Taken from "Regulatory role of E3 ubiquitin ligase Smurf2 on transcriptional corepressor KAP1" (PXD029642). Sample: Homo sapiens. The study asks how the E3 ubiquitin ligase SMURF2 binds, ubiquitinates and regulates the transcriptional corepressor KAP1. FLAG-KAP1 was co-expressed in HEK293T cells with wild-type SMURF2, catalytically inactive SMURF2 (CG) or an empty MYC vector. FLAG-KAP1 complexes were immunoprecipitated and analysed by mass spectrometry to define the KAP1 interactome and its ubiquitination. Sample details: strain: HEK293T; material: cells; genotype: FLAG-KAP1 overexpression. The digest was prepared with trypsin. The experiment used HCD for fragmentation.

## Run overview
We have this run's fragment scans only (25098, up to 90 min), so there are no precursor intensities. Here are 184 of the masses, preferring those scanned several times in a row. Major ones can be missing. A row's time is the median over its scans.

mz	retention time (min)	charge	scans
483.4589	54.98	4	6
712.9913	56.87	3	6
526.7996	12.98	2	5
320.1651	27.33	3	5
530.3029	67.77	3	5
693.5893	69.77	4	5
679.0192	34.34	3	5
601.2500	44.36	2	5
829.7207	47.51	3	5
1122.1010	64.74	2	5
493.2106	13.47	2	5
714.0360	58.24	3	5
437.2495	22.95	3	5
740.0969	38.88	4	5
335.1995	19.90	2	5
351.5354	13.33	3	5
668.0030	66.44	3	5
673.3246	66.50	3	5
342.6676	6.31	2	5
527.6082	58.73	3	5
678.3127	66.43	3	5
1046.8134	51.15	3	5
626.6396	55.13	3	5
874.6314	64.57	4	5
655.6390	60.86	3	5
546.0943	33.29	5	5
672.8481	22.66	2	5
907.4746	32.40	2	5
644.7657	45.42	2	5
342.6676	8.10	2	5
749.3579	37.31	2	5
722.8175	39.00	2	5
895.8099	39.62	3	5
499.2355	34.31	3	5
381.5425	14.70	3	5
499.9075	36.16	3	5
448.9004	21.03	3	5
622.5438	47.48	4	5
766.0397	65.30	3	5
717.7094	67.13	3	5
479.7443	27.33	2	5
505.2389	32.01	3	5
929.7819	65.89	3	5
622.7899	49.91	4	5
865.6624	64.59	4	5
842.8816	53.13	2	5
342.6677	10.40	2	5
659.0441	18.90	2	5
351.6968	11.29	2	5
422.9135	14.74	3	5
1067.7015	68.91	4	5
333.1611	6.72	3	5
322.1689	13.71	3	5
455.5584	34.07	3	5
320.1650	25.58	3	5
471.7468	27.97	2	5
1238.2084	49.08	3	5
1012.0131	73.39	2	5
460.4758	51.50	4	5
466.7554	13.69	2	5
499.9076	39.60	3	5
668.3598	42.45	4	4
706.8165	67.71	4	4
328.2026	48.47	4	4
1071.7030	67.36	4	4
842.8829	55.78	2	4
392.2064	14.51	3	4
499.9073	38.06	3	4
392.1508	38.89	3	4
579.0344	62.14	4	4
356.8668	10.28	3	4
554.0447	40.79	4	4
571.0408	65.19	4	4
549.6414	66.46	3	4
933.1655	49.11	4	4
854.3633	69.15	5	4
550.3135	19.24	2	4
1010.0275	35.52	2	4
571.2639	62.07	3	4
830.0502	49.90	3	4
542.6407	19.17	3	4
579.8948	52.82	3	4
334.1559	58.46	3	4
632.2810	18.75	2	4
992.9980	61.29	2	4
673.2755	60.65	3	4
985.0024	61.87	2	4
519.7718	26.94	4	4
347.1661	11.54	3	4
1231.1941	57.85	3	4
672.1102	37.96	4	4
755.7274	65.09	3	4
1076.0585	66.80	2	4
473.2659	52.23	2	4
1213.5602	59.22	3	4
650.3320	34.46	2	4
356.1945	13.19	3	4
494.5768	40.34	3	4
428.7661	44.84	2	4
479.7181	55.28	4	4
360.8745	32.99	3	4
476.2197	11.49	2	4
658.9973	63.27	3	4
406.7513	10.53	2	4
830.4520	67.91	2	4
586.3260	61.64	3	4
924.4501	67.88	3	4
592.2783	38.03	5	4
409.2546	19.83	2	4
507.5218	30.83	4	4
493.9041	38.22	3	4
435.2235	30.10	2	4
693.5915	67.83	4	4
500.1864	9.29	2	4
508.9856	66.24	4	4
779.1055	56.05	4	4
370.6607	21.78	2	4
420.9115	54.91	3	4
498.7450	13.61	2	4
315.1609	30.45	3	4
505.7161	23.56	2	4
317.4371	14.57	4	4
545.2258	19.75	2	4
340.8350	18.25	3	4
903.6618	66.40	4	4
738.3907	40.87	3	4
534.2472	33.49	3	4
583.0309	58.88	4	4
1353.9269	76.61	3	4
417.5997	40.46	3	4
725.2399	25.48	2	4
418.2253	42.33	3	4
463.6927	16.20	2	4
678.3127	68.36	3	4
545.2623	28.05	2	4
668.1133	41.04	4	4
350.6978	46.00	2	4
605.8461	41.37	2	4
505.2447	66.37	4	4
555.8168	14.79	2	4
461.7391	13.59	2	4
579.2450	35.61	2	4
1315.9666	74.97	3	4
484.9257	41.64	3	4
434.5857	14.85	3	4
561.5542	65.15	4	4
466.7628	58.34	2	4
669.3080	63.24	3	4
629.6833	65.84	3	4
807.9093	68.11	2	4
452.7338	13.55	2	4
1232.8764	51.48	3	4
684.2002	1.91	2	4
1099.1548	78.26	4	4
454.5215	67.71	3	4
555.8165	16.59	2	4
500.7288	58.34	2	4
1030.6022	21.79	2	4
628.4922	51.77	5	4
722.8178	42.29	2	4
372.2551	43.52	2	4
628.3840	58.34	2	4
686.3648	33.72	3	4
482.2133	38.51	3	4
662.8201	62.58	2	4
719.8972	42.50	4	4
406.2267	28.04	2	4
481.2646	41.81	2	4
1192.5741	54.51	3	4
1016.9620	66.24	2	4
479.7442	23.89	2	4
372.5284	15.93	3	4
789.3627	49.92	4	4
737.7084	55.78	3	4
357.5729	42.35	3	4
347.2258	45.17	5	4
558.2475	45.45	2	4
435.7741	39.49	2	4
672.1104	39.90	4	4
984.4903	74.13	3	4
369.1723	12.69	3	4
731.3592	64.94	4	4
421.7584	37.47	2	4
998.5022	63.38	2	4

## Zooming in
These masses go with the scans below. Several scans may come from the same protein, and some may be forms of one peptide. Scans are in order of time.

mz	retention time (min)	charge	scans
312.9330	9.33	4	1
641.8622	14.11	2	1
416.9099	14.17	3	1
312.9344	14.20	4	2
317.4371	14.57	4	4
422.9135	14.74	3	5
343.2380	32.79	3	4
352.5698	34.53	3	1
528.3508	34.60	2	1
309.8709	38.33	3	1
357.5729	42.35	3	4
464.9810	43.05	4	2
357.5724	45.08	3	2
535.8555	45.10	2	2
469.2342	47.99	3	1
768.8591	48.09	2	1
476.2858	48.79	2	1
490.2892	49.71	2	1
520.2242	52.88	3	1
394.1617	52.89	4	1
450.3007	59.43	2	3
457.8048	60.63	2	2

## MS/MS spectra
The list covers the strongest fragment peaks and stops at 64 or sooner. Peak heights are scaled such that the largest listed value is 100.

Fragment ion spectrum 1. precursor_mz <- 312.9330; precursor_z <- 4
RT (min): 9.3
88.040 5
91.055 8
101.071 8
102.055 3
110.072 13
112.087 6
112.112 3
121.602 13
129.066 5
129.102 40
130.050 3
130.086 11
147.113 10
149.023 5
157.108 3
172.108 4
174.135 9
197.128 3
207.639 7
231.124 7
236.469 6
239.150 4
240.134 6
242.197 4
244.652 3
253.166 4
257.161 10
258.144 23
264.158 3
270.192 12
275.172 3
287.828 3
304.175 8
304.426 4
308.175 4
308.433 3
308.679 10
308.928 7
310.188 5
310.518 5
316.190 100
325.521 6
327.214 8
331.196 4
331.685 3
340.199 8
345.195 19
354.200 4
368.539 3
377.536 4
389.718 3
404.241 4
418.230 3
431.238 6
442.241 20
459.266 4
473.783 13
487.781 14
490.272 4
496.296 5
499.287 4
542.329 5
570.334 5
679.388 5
Labelled peaks: {"y1": 147.113, "y2": 275.172, "y5": 542.329, "y6": 679.388, "y6²⁺": 340.199, "y7²⁺": 404.241, "y8³⁺": 308.175, "y9²⁺": 490.272, "b2": 270.192, "b3": 327.214, "b4": 442.241, "b5": 570.334, "b6²⁺": 354.200, "b6³⁺": 236.469, "b7²⁺": 389.718, "b8²⁺": 431.238, "b8³⁺": 287.828, "b9²⁺": 487.781, "b9³⁺": 325.521, "y1-H2O": 129.102, "y1-NH3": 130.086, "y2-H2O": 257.161, "y2-NH3": 258.144, "y6-H2O²⁺": 331.196, "y6-NH3²⁺": 331.685, "b2-NH3": 253.166, "b3-NH3": 310.188, "b6-H2O²⁺": 345.195, "a2": 242.197, "prec-H2O⁴⁺": 308.433, "prec-NH3⁴⁺": 308.679, "int T(-h2o)L": 197.128, "D immonium": 88.040, "Q immonium": 101.071, "H immonium": 110.072, "R-NH3 immonium": 112.087, "prec-NH3⁴⁺ isotope": 308.928}
Peptide call: RLGDKHAT(-h2o)LQK, 0.90

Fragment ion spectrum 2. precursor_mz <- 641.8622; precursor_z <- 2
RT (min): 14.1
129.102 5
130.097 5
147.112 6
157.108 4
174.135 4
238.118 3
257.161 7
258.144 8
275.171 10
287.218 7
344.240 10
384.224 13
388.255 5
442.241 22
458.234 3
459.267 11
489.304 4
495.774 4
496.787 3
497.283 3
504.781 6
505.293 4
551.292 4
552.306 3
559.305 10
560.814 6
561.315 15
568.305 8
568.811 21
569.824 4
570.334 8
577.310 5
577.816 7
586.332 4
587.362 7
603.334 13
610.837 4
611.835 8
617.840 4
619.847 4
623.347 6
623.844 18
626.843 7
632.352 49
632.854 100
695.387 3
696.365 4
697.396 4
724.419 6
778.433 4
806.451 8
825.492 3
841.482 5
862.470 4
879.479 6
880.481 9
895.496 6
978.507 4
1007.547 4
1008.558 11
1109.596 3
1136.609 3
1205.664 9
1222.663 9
Labelled peaks: {"y1": 147.112, "y2": 275.171, "y3": 388.255, "y4": 489.304, "y7": 841.482, "b4": 442.241, "b5": 570.334, "b9": 1008.558, "b9²⁺": 504.781, "b10": 1136.609, "b10²⁺": 568.811, "y1-H2O": 129.102, "y2-H2O": 257.161, "y2-NH3": 258.144, "y6-H2O": 695.387, "y6-NH3": 696.365, "y10-NH3": 1109.596, "b9-H2O²⁺": 495.774, "prec-H2O²⁺": 632.854}
Peptide call: RLGDKH(ox)ATLQK, 0.45

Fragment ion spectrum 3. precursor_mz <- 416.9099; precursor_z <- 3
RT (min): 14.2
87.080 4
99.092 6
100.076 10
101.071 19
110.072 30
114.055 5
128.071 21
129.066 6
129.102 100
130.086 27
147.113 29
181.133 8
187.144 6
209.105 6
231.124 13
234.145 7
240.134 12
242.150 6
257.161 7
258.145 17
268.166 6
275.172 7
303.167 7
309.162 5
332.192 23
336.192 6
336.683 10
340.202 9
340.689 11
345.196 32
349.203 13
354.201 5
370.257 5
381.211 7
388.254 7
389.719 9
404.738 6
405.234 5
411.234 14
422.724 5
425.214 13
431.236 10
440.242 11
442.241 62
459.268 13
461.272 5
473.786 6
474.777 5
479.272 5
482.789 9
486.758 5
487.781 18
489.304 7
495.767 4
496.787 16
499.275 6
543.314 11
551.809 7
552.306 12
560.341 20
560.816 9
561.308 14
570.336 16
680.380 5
Labelled peaks: nothing assigned
Peptide call: no peptide assigned

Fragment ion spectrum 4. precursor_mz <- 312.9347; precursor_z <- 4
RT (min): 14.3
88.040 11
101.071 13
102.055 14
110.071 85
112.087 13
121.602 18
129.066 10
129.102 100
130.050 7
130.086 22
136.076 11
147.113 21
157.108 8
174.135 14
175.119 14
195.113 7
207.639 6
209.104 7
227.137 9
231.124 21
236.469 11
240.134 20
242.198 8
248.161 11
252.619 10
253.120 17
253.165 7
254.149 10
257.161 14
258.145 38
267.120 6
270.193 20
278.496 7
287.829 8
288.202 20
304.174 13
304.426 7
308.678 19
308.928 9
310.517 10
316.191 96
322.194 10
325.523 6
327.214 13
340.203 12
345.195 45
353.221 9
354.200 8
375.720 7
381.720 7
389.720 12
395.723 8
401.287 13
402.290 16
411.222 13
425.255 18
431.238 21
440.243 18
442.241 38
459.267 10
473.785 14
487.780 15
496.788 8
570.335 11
Same precursor as scan 1, but 5 min later. Shared peaks include scan 1's b6²⁺, b6³⁺, b7²⁺, b8²⁺, b8³⁺, b9²⁺, b9³⁺ and y1.
Labelled peaks: {"y1": 147.113, "y6³⁺": 227.137, "b2": 270.193, "b3": 327.214, "b4": 442.241, "b5": 570.335, "b6²⁺": 354.200, "b6³⁺": 236.469, "b7²⁺": 389.720, "b8²⁺": 431.238, "b8³⁺": 287.829, "b9²⁺": 487.780, "b9³⁺": 325.523, "y1-H2O": 129.102, "y1-NH3": 130.086, "y2-H2O": 257.161, "y2-NH3": 258.145, "b2-NH3": 253.165, "b6-H2O²⁺": 345.195, "a2": 242.198, "prec-NH3⁴⁺": 308.678, "D immonium": 88.040, "Q immonium": 101.071, "H immonium": 110.071, "R-NH3 immonium": 112.087, "prec-NH3⁴⁺ isotope": 308.928}
Peptide call: RLGDKHAT(-h2o)LQK, 0.85

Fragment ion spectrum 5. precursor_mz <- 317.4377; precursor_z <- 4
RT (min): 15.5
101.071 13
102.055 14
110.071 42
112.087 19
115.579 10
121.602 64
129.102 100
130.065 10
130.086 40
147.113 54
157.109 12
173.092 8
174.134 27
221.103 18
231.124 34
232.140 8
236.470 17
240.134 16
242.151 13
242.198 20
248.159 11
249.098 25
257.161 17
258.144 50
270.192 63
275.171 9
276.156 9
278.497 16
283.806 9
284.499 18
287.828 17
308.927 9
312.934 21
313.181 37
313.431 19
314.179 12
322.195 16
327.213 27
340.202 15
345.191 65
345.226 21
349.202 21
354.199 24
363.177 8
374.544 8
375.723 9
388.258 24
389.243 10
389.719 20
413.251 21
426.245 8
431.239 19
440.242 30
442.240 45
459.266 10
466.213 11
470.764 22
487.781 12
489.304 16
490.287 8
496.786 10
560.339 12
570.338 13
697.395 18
Compared with scan 4, this peptide measures about 18.01 Da heavier. The peaks in common include that scan's b2, b3, b4, b5, b6²⁺, b6³⁺, b7²⁺ and y1. Moved by the same mass, divided by the ion's charge: that scan's b8²⁺ to 440.242, b9²⁺ to 496.786.
Labelled peaks: {"y1": 147.113, "y2": 275.171, "y3": 388.258, "y4": 489.304, "y5": 560.339, "y6": 697.395, "y6²⁺": 349.202, "y7²⁺": 413.251, "y8²⁺": 470.764, "y8³⁺": 314.179, "b2": 270.192, "b3": 327.213, "b4": 442.240, "b5": 570.338, "b6²⁺": 354.199, "b6³⁺": 236.470, "b7²⁺": 389.719, "b8²⁺": 440.242, "b9²⁺": 496.786, "y1-H2O": 129.102, "y1-NH3": 130.086, "y2-H2O": 257.161, "y2-NH3": 258.144, "y6-H2O²⁺": 340.202, "b6-H2O²⁺": 345.191, "b8-H2O²⁺": 431.239, "b9-H2O²⁺": 487.781, "a2": 242.198, "prec-H2O⁴⁺": 312.934, "prec-NH3⁴⁺": 313.181, "int AT": 173.092, "int LQ": 242.151, "Q immonium": 101.071, "H immonium": 110.071, "R-NH3 immonium": 112.087, "prec-NH3⁴⁺ isotope": 313.431}
Peptide call: RLGDKHATLQK, 0.99

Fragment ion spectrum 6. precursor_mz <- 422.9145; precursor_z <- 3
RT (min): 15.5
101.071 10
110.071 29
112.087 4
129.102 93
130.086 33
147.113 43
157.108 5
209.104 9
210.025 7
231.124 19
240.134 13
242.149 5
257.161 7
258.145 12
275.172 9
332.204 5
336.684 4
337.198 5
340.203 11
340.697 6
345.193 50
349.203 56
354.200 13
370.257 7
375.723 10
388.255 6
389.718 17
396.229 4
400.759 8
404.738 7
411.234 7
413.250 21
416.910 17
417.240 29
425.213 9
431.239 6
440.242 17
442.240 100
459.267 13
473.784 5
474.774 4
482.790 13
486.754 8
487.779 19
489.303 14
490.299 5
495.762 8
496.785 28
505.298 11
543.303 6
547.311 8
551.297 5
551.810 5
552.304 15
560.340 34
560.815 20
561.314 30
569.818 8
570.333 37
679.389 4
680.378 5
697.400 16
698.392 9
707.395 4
The same neutral mass as scan 5, in a different charge state and at about the same time. Recurring here: that scan's y1, y2, y3, y4, y5, y6, y6²⁺ and y7²⁺.
Labelled peaks: {"y1": 147.113, "y2": 275.172, "y3": 388.255, "y4": 489.303, "y5": 560.340, "y6": 697.400, "y6²⁺": 349.203, "y7²⁺": 413.250, "b4": 442.240, "b5": 570.333, "b6": 707.395, "b6²⁺": 354.200, "b7²⁺": 389.718, "b8²⁺": 440.242, "b9²⁺": 496.785, "b10²⁺": 560.815, "y1-H2O": 129.102, "y1-NH3": 130.086, "y2-H2O": 257.161, "y2-NH3": 258.145, "y6-H2O": 679.389, "y6-NH3": 680.378, "y7-NH3²⁺": 404.738, "b4-NH3": 425.213, "b6-H2O²⁺": 345.193, "b8-H2O²⁺": 431.239, "b9-H2O²⁺": 487.779, "b10-H2O²⁺": 551.810, "b10-NH3²⁺": 552.304, "prec-H2O³⁺": 416.910, "prec-NH3³⁺": 417.240, "int HA": 209.104, "int LQ": 242.149, "int KHA": 337.198, "Q immonium": 101.071, "H immonium": 110.071, "R-NH3 immonium": 112.087}
Peptide call: RLGDKHATLQK, 0.99

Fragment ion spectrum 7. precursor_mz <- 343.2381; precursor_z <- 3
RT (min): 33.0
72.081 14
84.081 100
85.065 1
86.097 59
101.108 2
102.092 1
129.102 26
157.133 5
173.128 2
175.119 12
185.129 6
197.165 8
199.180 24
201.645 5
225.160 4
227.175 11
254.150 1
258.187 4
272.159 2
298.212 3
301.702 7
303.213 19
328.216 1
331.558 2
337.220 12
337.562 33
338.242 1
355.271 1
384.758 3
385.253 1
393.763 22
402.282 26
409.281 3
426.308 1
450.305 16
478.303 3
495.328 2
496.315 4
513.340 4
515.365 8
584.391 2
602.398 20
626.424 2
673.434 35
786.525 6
Labelled peaks: {"y1": 175.119, "y2": 303.213, "y3": 402.282, "y3²⁺": 201.645, "y4": 515.365, "y4²⁺": 258.187, "y5": 602.398, "y5²⁺": 301.702, "y6": 673.434, "y6²⁺": 337.220, "y7": 786.525, "y7²⁺": 393.763, "y8²⁺": 450.305, "b3": 355.271, "b4": 426.308, "b5": 513.340, "b6": 626.424, "y3-NH3": 385.253, "y5-H2O": 584.391, "y6-H2O²⁺": 328.216, "y7-H2O²⁺": 384.758, "b2-NH3": 225.160, "b3-NH3": 338.242, "b4-NH3": 409.281, "b5-H2O": 495.328, "b5-NH3": 496.315, "a1": 101.108, "prec-NH3³⁺": 337.562, "int LA-CO": 157.133, "int LA": 185.129, "int LL-CO": 199.180, "int LL": 227.175, "int LAS-H2O": 254.150, "int LAS": 272.159, "int LLA": 298.212, "V immonium": 72.081, "K-NH3 immonium": 84.081, "L/I immonium": 86.097}
Peptide call: KLLASLVKR, 0.99

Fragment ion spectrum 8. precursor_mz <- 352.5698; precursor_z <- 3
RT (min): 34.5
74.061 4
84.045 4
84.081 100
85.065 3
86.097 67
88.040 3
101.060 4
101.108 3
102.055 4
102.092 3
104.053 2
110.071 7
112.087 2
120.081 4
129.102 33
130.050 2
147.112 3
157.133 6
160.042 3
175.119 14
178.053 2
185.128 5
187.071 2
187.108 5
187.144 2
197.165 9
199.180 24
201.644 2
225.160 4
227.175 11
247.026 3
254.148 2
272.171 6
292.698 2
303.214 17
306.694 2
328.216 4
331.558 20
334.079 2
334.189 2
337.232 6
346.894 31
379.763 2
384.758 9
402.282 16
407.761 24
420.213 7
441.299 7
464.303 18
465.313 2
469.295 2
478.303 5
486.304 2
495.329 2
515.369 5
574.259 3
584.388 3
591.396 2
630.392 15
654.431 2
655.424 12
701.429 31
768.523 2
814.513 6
Against scan 7, this peptide measures about 28.00 Da heavier. The peaks in common include that scan's y1, y2, y3, y3²⁺ and y4. Moved by the same mass, divided by the ion's charge: that scan's y5 to 630.392, y6 to 701.429, y7 to 814.513, y7²⁺ to 407.761, y8²⁺ to 464.303.
Labelled peaks: {"y1": 175.119, "y2": 303.214, "y3": 402.282, "y3²⁺": 201.644, "y4": 515.369, "y5": 630.392, "y6": 701.429, "y7": 814.513, "y7²⁺": 407.761, "y8²⁺": 464.303, "y5-H2O²⁺": 306.694, "b2-NH3": 225.160, "a1": 101.108, "prec-NH3³⁺": 346.894, "int LA-CO": 157.133, "int LA": 185.128, "int AS(fo)": 187.071, "int LL-CO": 199.180, "int LL": 227.175, "K-NH3 immonium": 84.081, "L/I immonium": 86.097, "R-NH3 immonium": 112.087}
Peptide call: KLLAS(fo)LVKR, 0.90

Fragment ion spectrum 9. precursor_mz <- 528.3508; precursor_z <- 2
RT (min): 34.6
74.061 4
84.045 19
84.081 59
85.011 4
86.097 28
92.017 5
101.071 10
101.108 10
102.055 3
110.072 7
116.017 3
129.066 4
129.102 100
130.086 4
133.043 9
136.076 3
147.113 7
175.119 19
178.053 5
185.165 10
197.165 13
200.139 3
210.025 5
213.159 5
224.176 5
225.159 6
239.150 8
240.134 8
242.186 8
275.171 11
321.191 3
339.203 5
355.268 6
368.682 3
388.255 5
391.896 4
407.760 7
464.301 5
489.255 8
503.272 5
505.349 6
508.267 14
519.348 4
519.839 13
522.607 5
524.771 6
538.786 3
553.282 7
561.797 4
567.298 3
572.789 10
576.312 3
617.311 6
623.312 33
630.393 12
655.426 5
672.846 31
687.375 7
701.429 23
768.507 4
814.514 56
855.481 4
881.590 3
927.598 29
Same neutral mass as scan 8, at another charge and at about the same time. The peaks in common include that scan's y1, y5, y6, y7, y7²⁺ and y8²⁺.
Labelled peaks: {"y1": 175.119, "y5": 630.393, "y6": 701.429, "y7": 814.514, "y7²⁺": 407.760, "y8": 927.598, "y8²⁺": 464.301, "b2": 242.186, "b3": 355.268, "b2-H2O": 224.176, "b2-NH3": 225.159, "a1": 101.108, "prec-H2O²⁺": 519.348, "prec-NH3²⁺": 519.839, "K-NH3 immonium": 84.081, "L/I immonium": 86.097}
Peptide call: KLLAS(fo)LVKR, 0.80; alternatively KLLASLVK(fo)R, 0.05
These differ only in where the modification sits.

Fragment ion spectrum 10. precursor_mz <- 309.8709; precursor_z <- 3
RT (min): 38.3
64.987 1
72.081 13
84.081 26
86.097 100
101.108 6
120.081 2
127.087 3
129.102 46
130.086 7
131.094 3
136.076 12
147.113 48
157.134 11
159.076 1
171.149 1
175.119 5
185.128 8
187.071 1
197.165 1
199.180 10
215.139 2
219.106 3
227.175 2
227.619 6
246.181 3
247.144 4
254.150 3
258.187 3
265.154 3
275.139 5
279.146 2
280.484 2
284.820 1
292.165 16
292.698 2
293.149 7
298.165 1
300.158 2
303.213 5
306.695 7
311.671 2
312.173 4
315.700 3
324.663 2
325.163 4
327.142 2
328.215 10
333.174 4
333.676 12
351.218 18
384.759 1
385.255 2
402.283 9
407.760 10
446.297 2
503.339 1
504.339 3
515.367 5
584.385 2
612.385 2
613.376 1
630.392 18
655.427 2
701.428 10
Relative to scan 8, the neutral mass is about 128.10 Da lighter. Recurring here: scan 8's y1, y2, y3, y4, y5, y6 and y7²⁺.
Labelled peaks: {"y1": 175.119, "y2": 303.213, "y3": 402.283, "y4": 515.367, "y4²⁺": 258.187, "y5": 630.392, "y5²⁺": 315.700, "y6": 701.428, "y6²⁺": 351.218, "y7²⁺": 407.760, "b2": 227.175, "y3-NH3": 385.255, "y5-H2O": 612.385, "y5-H2O²⁺": 306.695, "a2": 199.180, "int LA-CO": 157.134, "int AS(fo)-CO": 159.076, "int LA": 185.128, "int AS(fo)": 187.071, "V immonium": 72.081, "K-NH3 immonium": 84.081, "L/I immonium": 86.097, "K immonium": 101.108}
Peptide call: LLAS(fo)LVKR, 0.90

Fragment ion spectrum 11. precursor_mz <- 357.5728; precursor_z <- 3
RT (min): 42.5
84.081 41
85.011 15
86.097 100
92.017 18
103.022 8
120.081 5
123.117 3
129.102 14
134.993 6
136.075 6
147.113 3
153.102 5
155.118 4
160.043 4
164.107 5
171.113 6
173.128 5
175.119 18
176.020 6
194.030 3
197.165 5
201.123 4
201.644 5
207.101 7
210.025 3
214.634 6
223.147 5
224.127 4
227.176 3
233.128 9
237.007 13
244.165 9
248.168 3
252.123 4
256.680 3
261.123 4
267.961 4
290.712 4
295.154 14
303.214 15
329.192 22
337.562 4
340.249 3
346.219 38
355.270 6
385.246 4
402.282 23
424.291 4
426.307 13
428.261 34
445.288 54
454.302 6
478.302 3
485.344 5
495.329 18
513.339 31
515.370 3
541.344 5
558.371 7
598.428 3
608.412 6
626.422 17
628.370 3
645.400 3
Against scan 7, the neutral mass is about 43.00 Da heavier. Shared peaks include scan 7's b3, b4, b5, b6 and y1. Moved by the same mass, divided by the ion's charge: that scan's y2 to 346.219, y3 to 445.288, y3²⁺ to 223.147, y4 to 558.371, y5 to 645.400.
Labelled peaks: {"y1": 175.119, "y2": 346.219, "y3": 445.288, "y3²⁺": 223.147, "y4": 558.371, "y5": 645.400, "b3": 355.270, "b4": 426.307, "b5": 513.339, "b6": 626.422, "y2-NH3": 329.192, "y3-NH3": 428.261, "y3-NH3²⁺": 214.634, "y4-NH3": 541.344, "y5-NH3": 628.370, "b5-H2O": 495.329, "b5-H2O²⁺": 248.168, "b6-H2O": 608.412, "a5": 485.344, "a6": 598.428, "int SL-CO": 173.128, "int SL": 201.123, "int LL": 227.176, "int LLAS": 385.246, "K-NH3 immonium": 84.081, "L/I immonium": 86.097}
Peptide call: KLLASLVK(carb)R, 0.90

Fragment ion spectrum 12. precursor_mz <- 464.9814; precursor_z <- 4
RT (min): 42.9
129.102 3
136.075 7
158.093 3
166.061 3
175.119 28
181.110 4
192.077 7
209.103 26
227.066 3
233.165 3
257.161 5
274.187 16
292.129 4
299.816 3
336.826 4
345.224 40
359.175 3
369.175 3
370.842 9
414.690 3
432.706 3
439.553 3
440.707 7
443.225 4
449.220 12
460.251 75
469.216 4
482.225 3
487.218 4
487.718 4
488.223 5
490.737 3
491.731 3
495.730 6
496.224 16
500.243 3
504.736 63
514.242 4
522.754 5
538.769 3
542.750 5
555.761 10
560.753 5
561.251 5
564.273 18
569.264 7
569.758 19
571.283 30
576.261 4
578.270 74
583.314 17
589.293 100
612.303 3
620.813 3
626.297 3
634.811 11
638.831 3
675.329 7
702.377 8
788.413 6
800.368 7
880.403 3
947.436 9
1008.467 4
Labelled peaks: {"y1": 175.119, "y2": 274.187, "y3": 345.224, "y4": 460.251, "y6": 702.377, "b2": 209.103, "b6²⁺": 359.175, "b7": 880.403, "b7²⁺": 440.707, "b8": 1008.467, "b8²⁺": 504.736, "b8³⁺": 336.826, "b9²⁺": 578.270, "b10²⁺": 634.811, "y1-NH3": 158.093, "y2-NH3": 257.161, "y4-NH3": 443.225, "b8-H2O²⁺": 495.730, "b8-NH3²⁺": 496.224, "b9-H2O²⁺": 569.264, "b9-NH3²⁺": 569.758, "b10-NH3²⁺": 626.297, "a2": 181.110, "int QY": 292.129, "Y immonium": 136.075}
Peptide call: AHKDHQYQFLEDAVR, 0.99

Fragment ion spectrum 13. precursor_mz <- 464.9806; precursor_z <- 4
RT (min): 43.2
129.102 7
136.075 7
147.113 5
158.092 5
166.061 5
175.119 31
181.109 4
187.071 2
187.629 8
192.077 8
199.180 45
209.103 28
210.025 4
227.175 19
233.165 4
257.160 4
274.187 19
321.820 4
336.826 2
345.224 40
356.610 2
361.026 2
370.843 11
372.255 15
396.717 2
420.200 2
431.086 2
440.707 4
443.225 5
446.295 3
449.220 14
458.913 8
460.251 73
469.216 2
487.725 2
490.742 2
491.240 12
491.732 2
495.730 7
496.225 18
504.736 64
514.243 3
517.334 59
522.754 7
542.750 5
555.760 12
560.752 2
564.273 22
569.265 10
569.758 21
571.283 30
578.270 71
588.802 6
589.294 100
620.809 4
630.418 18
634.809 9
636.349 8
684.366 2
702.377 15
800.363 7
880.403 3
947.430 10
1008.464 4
Same precursor as scan 12 and at about the same time. Shared peaks include scan 12's b8³⁺, b9²⁺, b10²⁺, y1, y2, y3, y4 and y6.
Labelled peaks: {"y1": 175.119, "y2": 274.187, "y3": 345.224, "y4": 460.251, "y6": 702.377, "b2": 209.103, "b7": 880.403, "b7²⁺": 440.707, "b8": 1008.464, "b8²⁺": 504.736, "b8³⁺": 336.826, "b9²⁺": 578.270, "b10²⁺": 634.809, "y1-NH3": 158.092, "y2-NH3": 257.160, "y4-NH3": 443.225, "y6-H2O": 684.366, "b8-H2O²⁺": 495.730, "b8-NH3²⁺": 496.225, "b9-H2O²⁺": 569.265, "b9-NH3²⁺": 569.758, "a2": 181.109, "int DA": 187.071, "Y immonium": 136.075}
Peptide call: AHKDHQYQFLEDAVR, 0.99

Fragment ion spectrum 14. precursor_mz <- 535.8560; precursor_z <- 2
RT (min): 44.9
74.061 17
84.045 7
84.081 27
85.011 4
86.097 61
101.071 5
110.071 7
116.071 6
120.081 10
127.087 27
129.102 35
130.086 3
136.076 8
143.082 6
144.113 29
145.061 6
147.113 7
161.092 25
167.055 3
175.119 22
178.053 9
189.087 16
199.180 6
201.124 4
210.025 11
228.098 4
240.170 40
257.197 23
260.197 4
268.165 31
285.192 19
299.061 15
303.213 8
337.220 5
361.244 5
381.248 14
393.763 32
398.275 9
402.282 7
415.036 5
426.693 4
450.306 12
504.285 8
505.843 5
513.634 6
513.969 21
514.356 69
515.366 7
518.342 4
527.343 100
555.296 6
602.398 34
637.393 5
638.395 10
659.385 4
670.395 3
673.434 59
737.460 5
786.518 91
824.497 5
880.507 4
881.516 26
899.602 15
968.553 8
Against scan 7, this peptide measures about 43.00 Da heavier. Recurring here: that scan's y3, y4, y5, y6, y6²⁺, y7, y7²⁺ and y8²⁺. Shifted by that mass: that scan's b3 to 398.275.
Labelled peaks: {"y1": 175.119, "y2": 303.213, "y3": 402.282, "y4": 515.366, "y5": 602.398, "y6": 673.434, "y6²⁺": 337.220, "y7": 786.518, "y7²⁺": 393.763, "y8": 899.602, "y8²⁺": 450.306, "b2": 285.192, "b3": 398.275, "b2-NH3": 268.165, "b3-NH3": 381.248, "a1": 144.113, "a2": 257.197, "prec-NH3²⁺": 527.343, "int SL": 201.124, "K-NH3 immonium": 84.081, "L/I immonium": 86.097}
Peptide call: K(carb)LLASLVKR, 0.90

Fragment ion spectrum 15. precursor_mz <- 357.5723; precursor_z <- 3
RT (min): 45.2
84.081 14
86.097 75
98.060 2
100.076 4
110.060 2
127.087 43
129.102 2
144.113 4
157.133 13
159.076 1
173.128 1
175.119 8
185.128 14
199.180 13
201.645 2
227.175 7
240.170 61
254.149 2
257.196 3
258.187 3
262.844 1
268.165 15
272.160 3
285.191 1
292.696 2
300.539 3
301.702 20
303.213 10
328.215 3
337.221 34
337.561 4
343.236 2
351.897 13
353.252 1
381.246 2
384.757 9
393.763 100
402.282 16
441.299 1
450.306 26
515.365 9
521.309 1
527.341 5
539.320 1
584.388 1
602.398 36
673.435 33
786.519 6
Same neutral mass as scan 14, at another charge and at about the same time. The peaks in common include that scan's y3, y4, y5, y6, y6²⁺, y7, y7²⁺ and y8²⁺.
Labelled peaks: {"y1": 175.119, "y2": 303.213, "y3": 402.282, "y3²⁺": 201.645, "y4": 515.365, "y4²⁺": 258.187, "y5": 602.398, "y5²⁺": 301.702, "y6": 673.435, "y6²⁺": 337.221, "y7": 786.519, "y7²⁺": 393.763, "y7³⁺": 262.844, "y8²⁺": 450.306, "y8³⁺": 300.539, "b2": 285.191, "y5-H2O": 584.388, "y5-H2O²⁺": 292.696, "y6-H2O²⁺": 328.215, "y8-H2O²⁺": 441.299, "b2-NH3": 268.165, "b3-NH3": 381.246, "b5-NH3": 539.320, "a1": 144.113, "a2": 257.196, "prec-NH3³⁺": 351.897, "int LA-CO": 157.133, "int AS": 159.076, "int LA": 185.128, "int LL-CO": 199.180, "int LL": 227.175, "int LAS-H2O": 254.149, "int LAS": 272.160, "K-NH3 immonium": 84.081, "L/I immonium": 86.097}
Peptide call: K(carb)LLASLVKR, 0.85

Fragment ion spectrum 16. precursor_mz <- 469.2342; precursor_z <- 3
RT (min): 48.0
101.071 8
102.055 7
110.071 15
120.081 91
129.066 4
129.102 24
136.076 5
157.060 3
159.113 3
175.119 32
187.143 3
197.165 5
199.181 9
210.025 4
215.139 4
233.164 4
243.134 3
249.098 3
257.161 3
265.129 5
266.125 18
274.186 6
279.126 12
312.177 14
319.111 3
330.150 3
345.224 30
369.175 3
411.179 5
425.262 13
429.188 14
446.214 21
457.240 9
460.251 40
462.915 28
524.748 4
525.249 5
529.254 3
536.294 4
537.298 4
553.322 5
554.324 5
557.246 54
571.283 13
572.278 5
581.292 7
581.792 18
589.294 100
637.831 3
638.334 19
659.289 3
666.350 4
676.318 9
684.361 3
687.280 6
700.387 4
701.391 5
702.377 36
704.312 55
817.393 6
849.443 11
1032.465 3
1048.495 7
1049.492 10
Relative to scan 13, this peptide measures about 451.21 Da lighter. Shared peaks include that scan's y1, y2, y3, y4 and y6. Shifted by that mass, divided by the ion's charge: that scan's b7 to 429.188 (b3 here), b8 to 557.246 (b4 here), b8²⁺ to 279.126 (b4²⁺ here).
Labelled peaks: {"y1": 175.119, "y2": 274.186, "y3": 345.224, "y4": 460.251, "y5": 589.294, "y6": 702.377, "y7": 849.443, "b2": 266.125, "b3": 429.188, "b4": 557.246, "b4²⁺": 279.126, "b5": 704.312, "b6": 817.393, "y2-NH3": 257.161, "y5-H2O": 571.283, "y6-H2O": 684.361, "b2-NH3": 249.098, "b3-H2O": 411.179, "a4": 529.254, "a5": 676.318, "int LE-CO": 215.139, "int LE": 243.134, "Q immonium": 101.071, "E immonium": 102.055, "H immonium": 110.071, "F immonium": 120.081, "Y immonium": 136.076}
Peptide call: HQYQFLEDAVR, 0.99

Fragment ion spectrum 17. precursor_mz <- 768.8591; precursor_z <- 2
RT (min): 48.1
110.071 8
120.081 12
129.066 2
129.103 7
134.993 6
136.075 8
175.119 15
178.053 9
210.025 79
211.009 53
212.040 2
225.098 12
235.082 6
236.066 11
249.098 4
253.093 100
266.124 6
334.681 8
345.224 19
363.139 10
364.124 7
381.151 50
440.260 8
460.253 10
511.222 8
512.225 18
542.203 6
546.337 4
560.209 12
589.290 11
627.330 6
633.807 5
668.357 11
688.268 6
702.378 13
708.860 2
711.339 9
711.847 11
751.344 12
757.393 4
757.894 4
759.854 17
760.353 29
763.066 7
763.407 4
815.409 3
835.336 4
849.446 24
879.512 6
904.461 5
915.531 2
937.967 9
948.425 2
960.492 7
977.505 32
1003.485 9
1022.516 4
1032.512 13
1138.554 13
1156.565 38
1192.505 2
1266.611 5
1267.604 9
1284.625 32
Labelled peaks: nothing assigned
Peptide call: no reliable match

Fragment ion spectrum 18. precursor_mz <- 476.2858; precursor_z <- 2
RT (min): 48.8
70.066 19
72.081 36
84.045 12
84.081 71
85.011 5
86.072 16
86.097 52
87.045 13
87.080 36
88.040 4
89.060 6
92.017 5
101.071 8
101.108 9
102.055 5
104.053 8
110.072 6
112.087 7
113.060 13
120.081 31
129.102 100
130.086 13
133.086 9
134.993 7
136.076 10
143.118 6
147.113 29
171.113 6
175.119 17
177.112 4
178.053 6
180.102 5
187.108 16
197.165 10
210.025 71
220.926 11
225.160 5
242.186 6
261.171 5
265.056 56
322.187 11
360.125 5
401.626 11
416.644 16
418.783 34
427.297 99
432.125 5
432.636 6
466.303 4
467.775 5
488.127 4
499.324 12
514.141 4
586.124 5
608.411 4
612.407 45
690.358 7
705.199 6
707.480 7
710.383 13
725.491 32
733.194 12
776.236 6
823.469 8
Labelled peaks: {"y1": 147.113, "y6": 710.383, "y7": 823.469, "b2": 242.186, "y1-H2O": 129.102, "y1-NH3": 130.086, "y5-H3PO4": 499.324, "y6-H3PO4": 612.407, "y7-H3PO4": 725.491, "b2-NH3": 225.160, "b6-H3PO4": 608.411, "b7-H3PO4": 707.480, "a1": 101.108, "prec-H3PO4²⁺": 427.297, "prec-NH3²⁺": 467.775, "V immonium": 72.081, "K-NH3 immonium": 84.081, "L/I immonium": 86.097}
Peptide call: KLLAS(ph)LVK, 0.90

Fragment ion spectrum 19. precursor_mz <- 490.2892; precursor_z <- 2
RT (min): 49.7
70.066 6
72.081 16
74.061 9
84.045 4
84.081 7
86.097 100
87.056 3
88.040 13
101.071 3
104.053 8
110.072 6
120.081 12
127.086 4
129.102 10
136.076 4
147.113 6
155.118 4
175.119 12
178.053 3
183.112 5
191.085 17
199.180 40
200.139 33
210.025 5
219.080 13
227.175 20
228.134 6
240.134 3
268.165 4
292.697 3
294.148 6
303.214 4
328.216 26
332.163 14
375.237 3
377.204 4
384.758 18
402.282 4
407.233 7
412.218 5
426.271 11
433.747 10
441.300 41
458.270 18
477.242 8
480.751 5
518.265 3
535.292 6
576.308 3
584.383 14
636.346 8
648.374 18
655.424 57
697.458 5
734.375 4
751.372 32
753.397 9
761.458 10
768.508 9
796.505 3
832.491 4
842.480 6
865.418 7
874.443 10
Against scan 7, this peptide measures about 48.13 Da lighter. Shared peaks include that scan's y1, y2 and y3.
Labelled peaks: {"y1": 175.119, "y2": 303.214, "y3": 402.282, "y6": 753.397, "y6²⁺": 377.204, "y7²⁺": 433.747, "b2": 227.175, "y5-H3PO4": 584.383, "y5-H3PO4²⁺": 292.697, "y6-H3PO4": 655.424, "y6-H3PO4²⁺": 328.216, "y7-H3PO4": 768.508, "y7-H3PO4²⁺": 384.758, "a2": 199.180, "prec-H3PO4²⁺": 441.300, "V immonium": 72.081, "K-NH3 immonium": 84.081, "L/I immonium": 86.097}
Peptide call: LLAS(ph)LVKR, 0.98

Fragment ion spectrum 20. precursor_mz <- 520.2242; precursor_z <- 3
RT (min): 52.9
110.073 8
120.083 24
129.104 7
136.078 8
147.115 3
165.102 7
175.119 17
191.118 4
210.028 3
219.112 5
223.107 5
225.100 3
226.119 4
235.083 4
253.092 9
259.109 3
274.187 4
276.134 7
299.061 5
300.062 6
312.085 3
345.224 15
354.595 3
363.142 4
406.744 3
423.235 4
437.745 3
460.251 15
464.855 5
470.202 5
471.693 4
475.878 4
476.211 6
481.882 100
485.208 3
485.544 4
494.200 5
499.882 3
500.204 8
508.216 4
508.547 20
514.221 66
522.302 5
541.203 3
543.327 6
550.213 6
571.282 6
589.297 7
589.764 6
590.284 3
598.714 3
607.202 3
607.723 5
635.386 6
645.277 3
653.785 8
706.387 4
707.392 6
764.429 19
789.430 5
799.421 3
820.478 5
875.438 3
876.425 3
Against scan 16, this peptide measures about 152.97 Da heavier. The peaks in common include that scan's y1, y2, y3 and y4.
Labelled peaks: {"y1": 175.119, "y2": 274.187, "y3": 345.224, "y4": 460.251, "y9²⁺": 589.764, "y10²⁺": 653.785, "y11³⁺": 481.882, "b2": 253.092, "b8²⁺": 550.213, "b9²⁺": 607.723, "y10-NH3²⁺": 645.277, "b2-H2O": 235.083, "b3-H2O": 363.142, "b8-H2O²⁺": 541.203, "b9-H2O²⁺": 598.714, "a2": 225.100, "prec-H2O³⁺": 514.221, "H immonium": 110.073, "F immonium": 120.083, "Y immonium": 136.078}
Peptide call: DHQYQFLEDAVR with a calcium ion in place of two protons (+37.947 Da) (unlocalised), 0.90

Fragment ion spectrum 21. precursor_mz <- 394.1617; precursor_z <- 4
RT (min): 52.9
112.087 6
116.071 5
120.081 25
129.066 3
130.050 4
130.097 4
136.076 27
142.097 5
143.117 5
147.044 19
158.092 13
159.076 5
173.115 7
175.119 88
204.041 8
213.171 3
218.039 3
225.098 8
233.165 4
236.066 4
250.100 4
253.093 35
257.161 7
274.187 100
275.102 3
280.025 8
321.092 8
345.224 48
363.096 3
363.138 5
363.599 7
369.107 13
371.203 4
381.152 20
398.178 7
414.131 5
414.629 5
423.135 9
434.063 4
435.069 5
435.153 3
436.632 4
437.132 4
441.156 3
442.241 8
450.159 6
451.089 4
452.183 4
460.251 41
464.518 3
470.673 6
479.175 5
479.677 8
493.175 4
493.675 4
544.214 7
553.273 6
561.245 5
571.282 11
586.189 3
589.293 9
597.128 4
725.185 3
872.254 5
Compared with scan 20, this peptide measures about 14.97 Da heavier. The peaks in common include scan 20's y1, y2, y3 and y4.
Labelled peaks: {"y1": 175.119, "y2": 274.187, "y3": 345.224, "y3²⁺": 173.115, "y4": 460.251, "y5": 589.293, "b3": 434.063, "b4": 597.128, "b5": 725.185, "b5²⁺": 363.096, "b6": 872.254, "b6²⁺": 436.632, "b7²⁺": 493.175, "y1-NH3": 158.092, "y2-NH3": 257.161, "y4-H2O": 442.241, "y5-H2O": 571.282, "R-NH3 immonium": 112.087, "F immonium": 120.081, "Y immonium": 136.076, "b6²⁺ isotope": 437.132, "b7²⁺ isotope": 493.675}
Peptide call: DHQYQFLEDAVR and an iron(III) ion in place of three protons (+52.911 Da), position not fixed by the fragments, 0.90

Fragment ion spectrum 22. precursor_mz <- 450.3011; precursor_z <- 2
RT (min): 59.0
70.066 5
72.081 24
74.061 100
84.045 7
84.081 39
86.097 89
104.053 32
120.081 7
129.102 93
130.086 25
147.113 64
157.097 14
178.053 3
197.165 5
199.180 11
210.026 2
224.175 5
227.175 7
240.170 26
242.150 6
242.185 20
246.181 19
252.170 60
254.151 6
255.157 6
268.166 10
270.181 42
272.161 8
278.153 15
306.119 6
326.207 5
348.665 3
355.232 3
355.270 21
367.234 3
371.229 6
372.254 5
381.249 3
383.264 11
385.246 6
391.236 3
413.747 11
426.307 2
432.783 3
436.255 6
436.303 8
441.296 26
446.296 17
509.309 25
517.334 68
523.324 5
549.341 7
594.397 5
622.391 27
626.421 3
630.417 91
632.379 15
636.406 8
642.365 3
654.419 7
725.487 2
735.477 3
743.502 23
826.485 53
Labelled peaks: {"y1": 147.113, "y2": 246.181, "y4": 446.296, "y5": 517.334, "y6": 630.417, "y7": 743.502, "y7²⁺": 372.254, "b1": 157.097, "b2": 270.181, "b3": 383.264, "b6": 654.419, "y1-NH3": 130.086, "y7-H2O": 725.487, "b2-H2O": 252.170, "b5-H2O": 523.324, "b6-H2O": 636.406, "b7-H2O": 735.477, "a1": 129.102, "a2": 242.185, "a3": 355.270, "a6": 626.421, "prec-H2O²⁺": 441.296, "int LL-CO": 199.180, "int LL": 227.175, "int LAS-H2O": 254.151, "int LAS": 272.161, "int ASLV": 371.229, "int LLAS": 385.246, "V immonium": 72.081, "K-NH3 immonium": 84.081, "L/I immonium": 86.097}
Peptide call: (fo)-KLLASLVK, 0.60; alternatively K(fo)LLASLVK, 0.30
These differ only in where the modification sits.

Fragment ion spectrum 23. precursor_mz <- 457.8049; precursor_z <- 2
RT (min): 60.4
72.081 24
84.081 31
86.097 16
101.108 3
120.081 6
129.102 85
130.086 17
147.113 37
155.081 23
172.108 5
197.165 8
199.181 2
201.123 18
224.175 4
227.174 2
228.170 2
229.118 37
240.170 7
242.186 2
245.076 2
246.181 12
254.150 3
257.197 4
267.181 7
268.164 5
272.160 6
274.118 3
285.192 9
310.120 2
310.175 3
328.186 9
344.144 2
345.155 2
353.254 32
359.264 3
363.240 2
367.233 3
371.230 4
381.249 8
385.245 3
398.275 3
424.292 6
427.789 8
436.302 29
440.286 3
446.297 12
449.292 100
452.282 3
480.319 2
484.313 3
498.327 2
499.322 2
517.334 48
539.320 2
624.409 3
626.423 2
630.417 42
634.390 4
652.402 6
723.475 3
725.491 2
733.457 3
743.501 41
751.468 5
Against scan 15, the neutral mass is about 156.10 Da lighter. The peaks in common include that scan's b2. Moved by the same mass: that scan's y2 to 147.113 (y1 here), y3 to 246.181 (y2 here), y4 to 359.264 (y3 here), y5 to 446.297 (y4 here), y6 to 517.334 (y5 here).
Labelled peaks: {"y1": 147.113, "y2": 246.181, "y3": 359.264, "y4": 446.297, "y5": 517.334, "y6": 630.417, "y7": 743.501, "b1": 172.108, "b2": 285.192, "b3": 398.275, "y1-H2O": 129.102, "y1-NH3": 130.086, "y2-H2O": 228.170, "y5-H2O": 499.322, "y7-H2O": 725.491, "b2-H2O": 267.181, "b2-NH3": 268.164, "b3-NH3": 381.249, "b4-NH3": 452.282, "b5-NH3": 539.320, "b6-NH3": 652.402, "b7-NH3": 751.468, "a2": 257.197, "prec-NH3²⁺": 449.292, "int LL-CO": 199.181, "int SL": 201.123, "int LL": 227.174, "int LAS-H2O": 254.150, "int LAS": 272.160, "int ASLV": 371.230, "int LLAS": 385.245, "V immonium": 72.081, "K-NH3 immonium": 84.081, "L/I immonium": 86.097, "K immonium": 101.108}
Peptide call: (carb)-KLLASLVK, 0.90

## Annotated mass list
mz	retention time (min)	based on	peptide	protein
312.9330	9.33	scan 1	RLGDKHAT(-h2o)LQK	TRIM28
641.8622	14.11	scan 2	RLGDKH(ox)ATLQK (only a guess)	TRIM28, if the peptide is right
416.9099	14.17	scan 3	unknown	-
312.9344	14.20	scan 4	RLGDKHAT(-h2o)LQK	TRIM28
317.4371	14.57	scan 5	RLGDKHATLQK	TRIM28
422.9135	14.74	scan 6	RLGDKHATLQK	TRIM28
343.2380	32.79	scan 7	KLLASLVKR	TRIM28
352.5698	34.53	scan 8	KLLAS(fo)LVKR	TRIM28
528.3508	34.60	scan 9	KLLAS(fo)LVKR (site uncertain)	TRIM28
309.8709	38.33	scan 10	LLAS(fo)LVKR	TRIM28
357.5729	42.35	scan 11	KLLASLVK(carb)R	TRIM28
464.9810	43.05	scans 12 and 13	AHKDHQYQFLEDAVR	TRIM28
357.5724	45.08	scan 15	K(carb)LLASLVKR	TRIM28
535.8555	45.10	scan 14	K(carb)LLASLVKR	TRIM28
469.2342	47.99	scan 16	HQYQFLEDAVR	TRIM28
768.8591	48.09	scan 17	unknown	-
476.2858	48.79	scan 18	KLLAS(ph)LVK	TRIM28
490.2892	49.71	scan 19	LLAS(ph)LVKR	TRIM28
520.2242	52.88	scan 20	DHQYQFLEDAVR + a calcium ion in place of two protons (+37.947 Da) (site open)	TRIM28
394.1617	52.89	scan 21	DHQYQFLEDAVR with an iron(III) ion in place of three protons (+52.911 Da); the site is not settled	TRIM28
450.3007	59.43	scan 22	(fo)-KLLASLVK (site uncertain)	TRIM28
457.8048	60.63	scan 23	(carb)-KLLASLVK	TRIM28

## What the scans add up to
- Scans 1, 4, 5, 6, 7, 8, 9, 10, 11, 12, 13, 14, 15, 16, 18, 19, 20, 21, 22 and 23: 7 peptides of Transcription intermediary factor 1-beta (TRIM28, Q13263). These scans cover residues 236-250 and 254-272 of its 835 residues. Scan 2 may belong here too.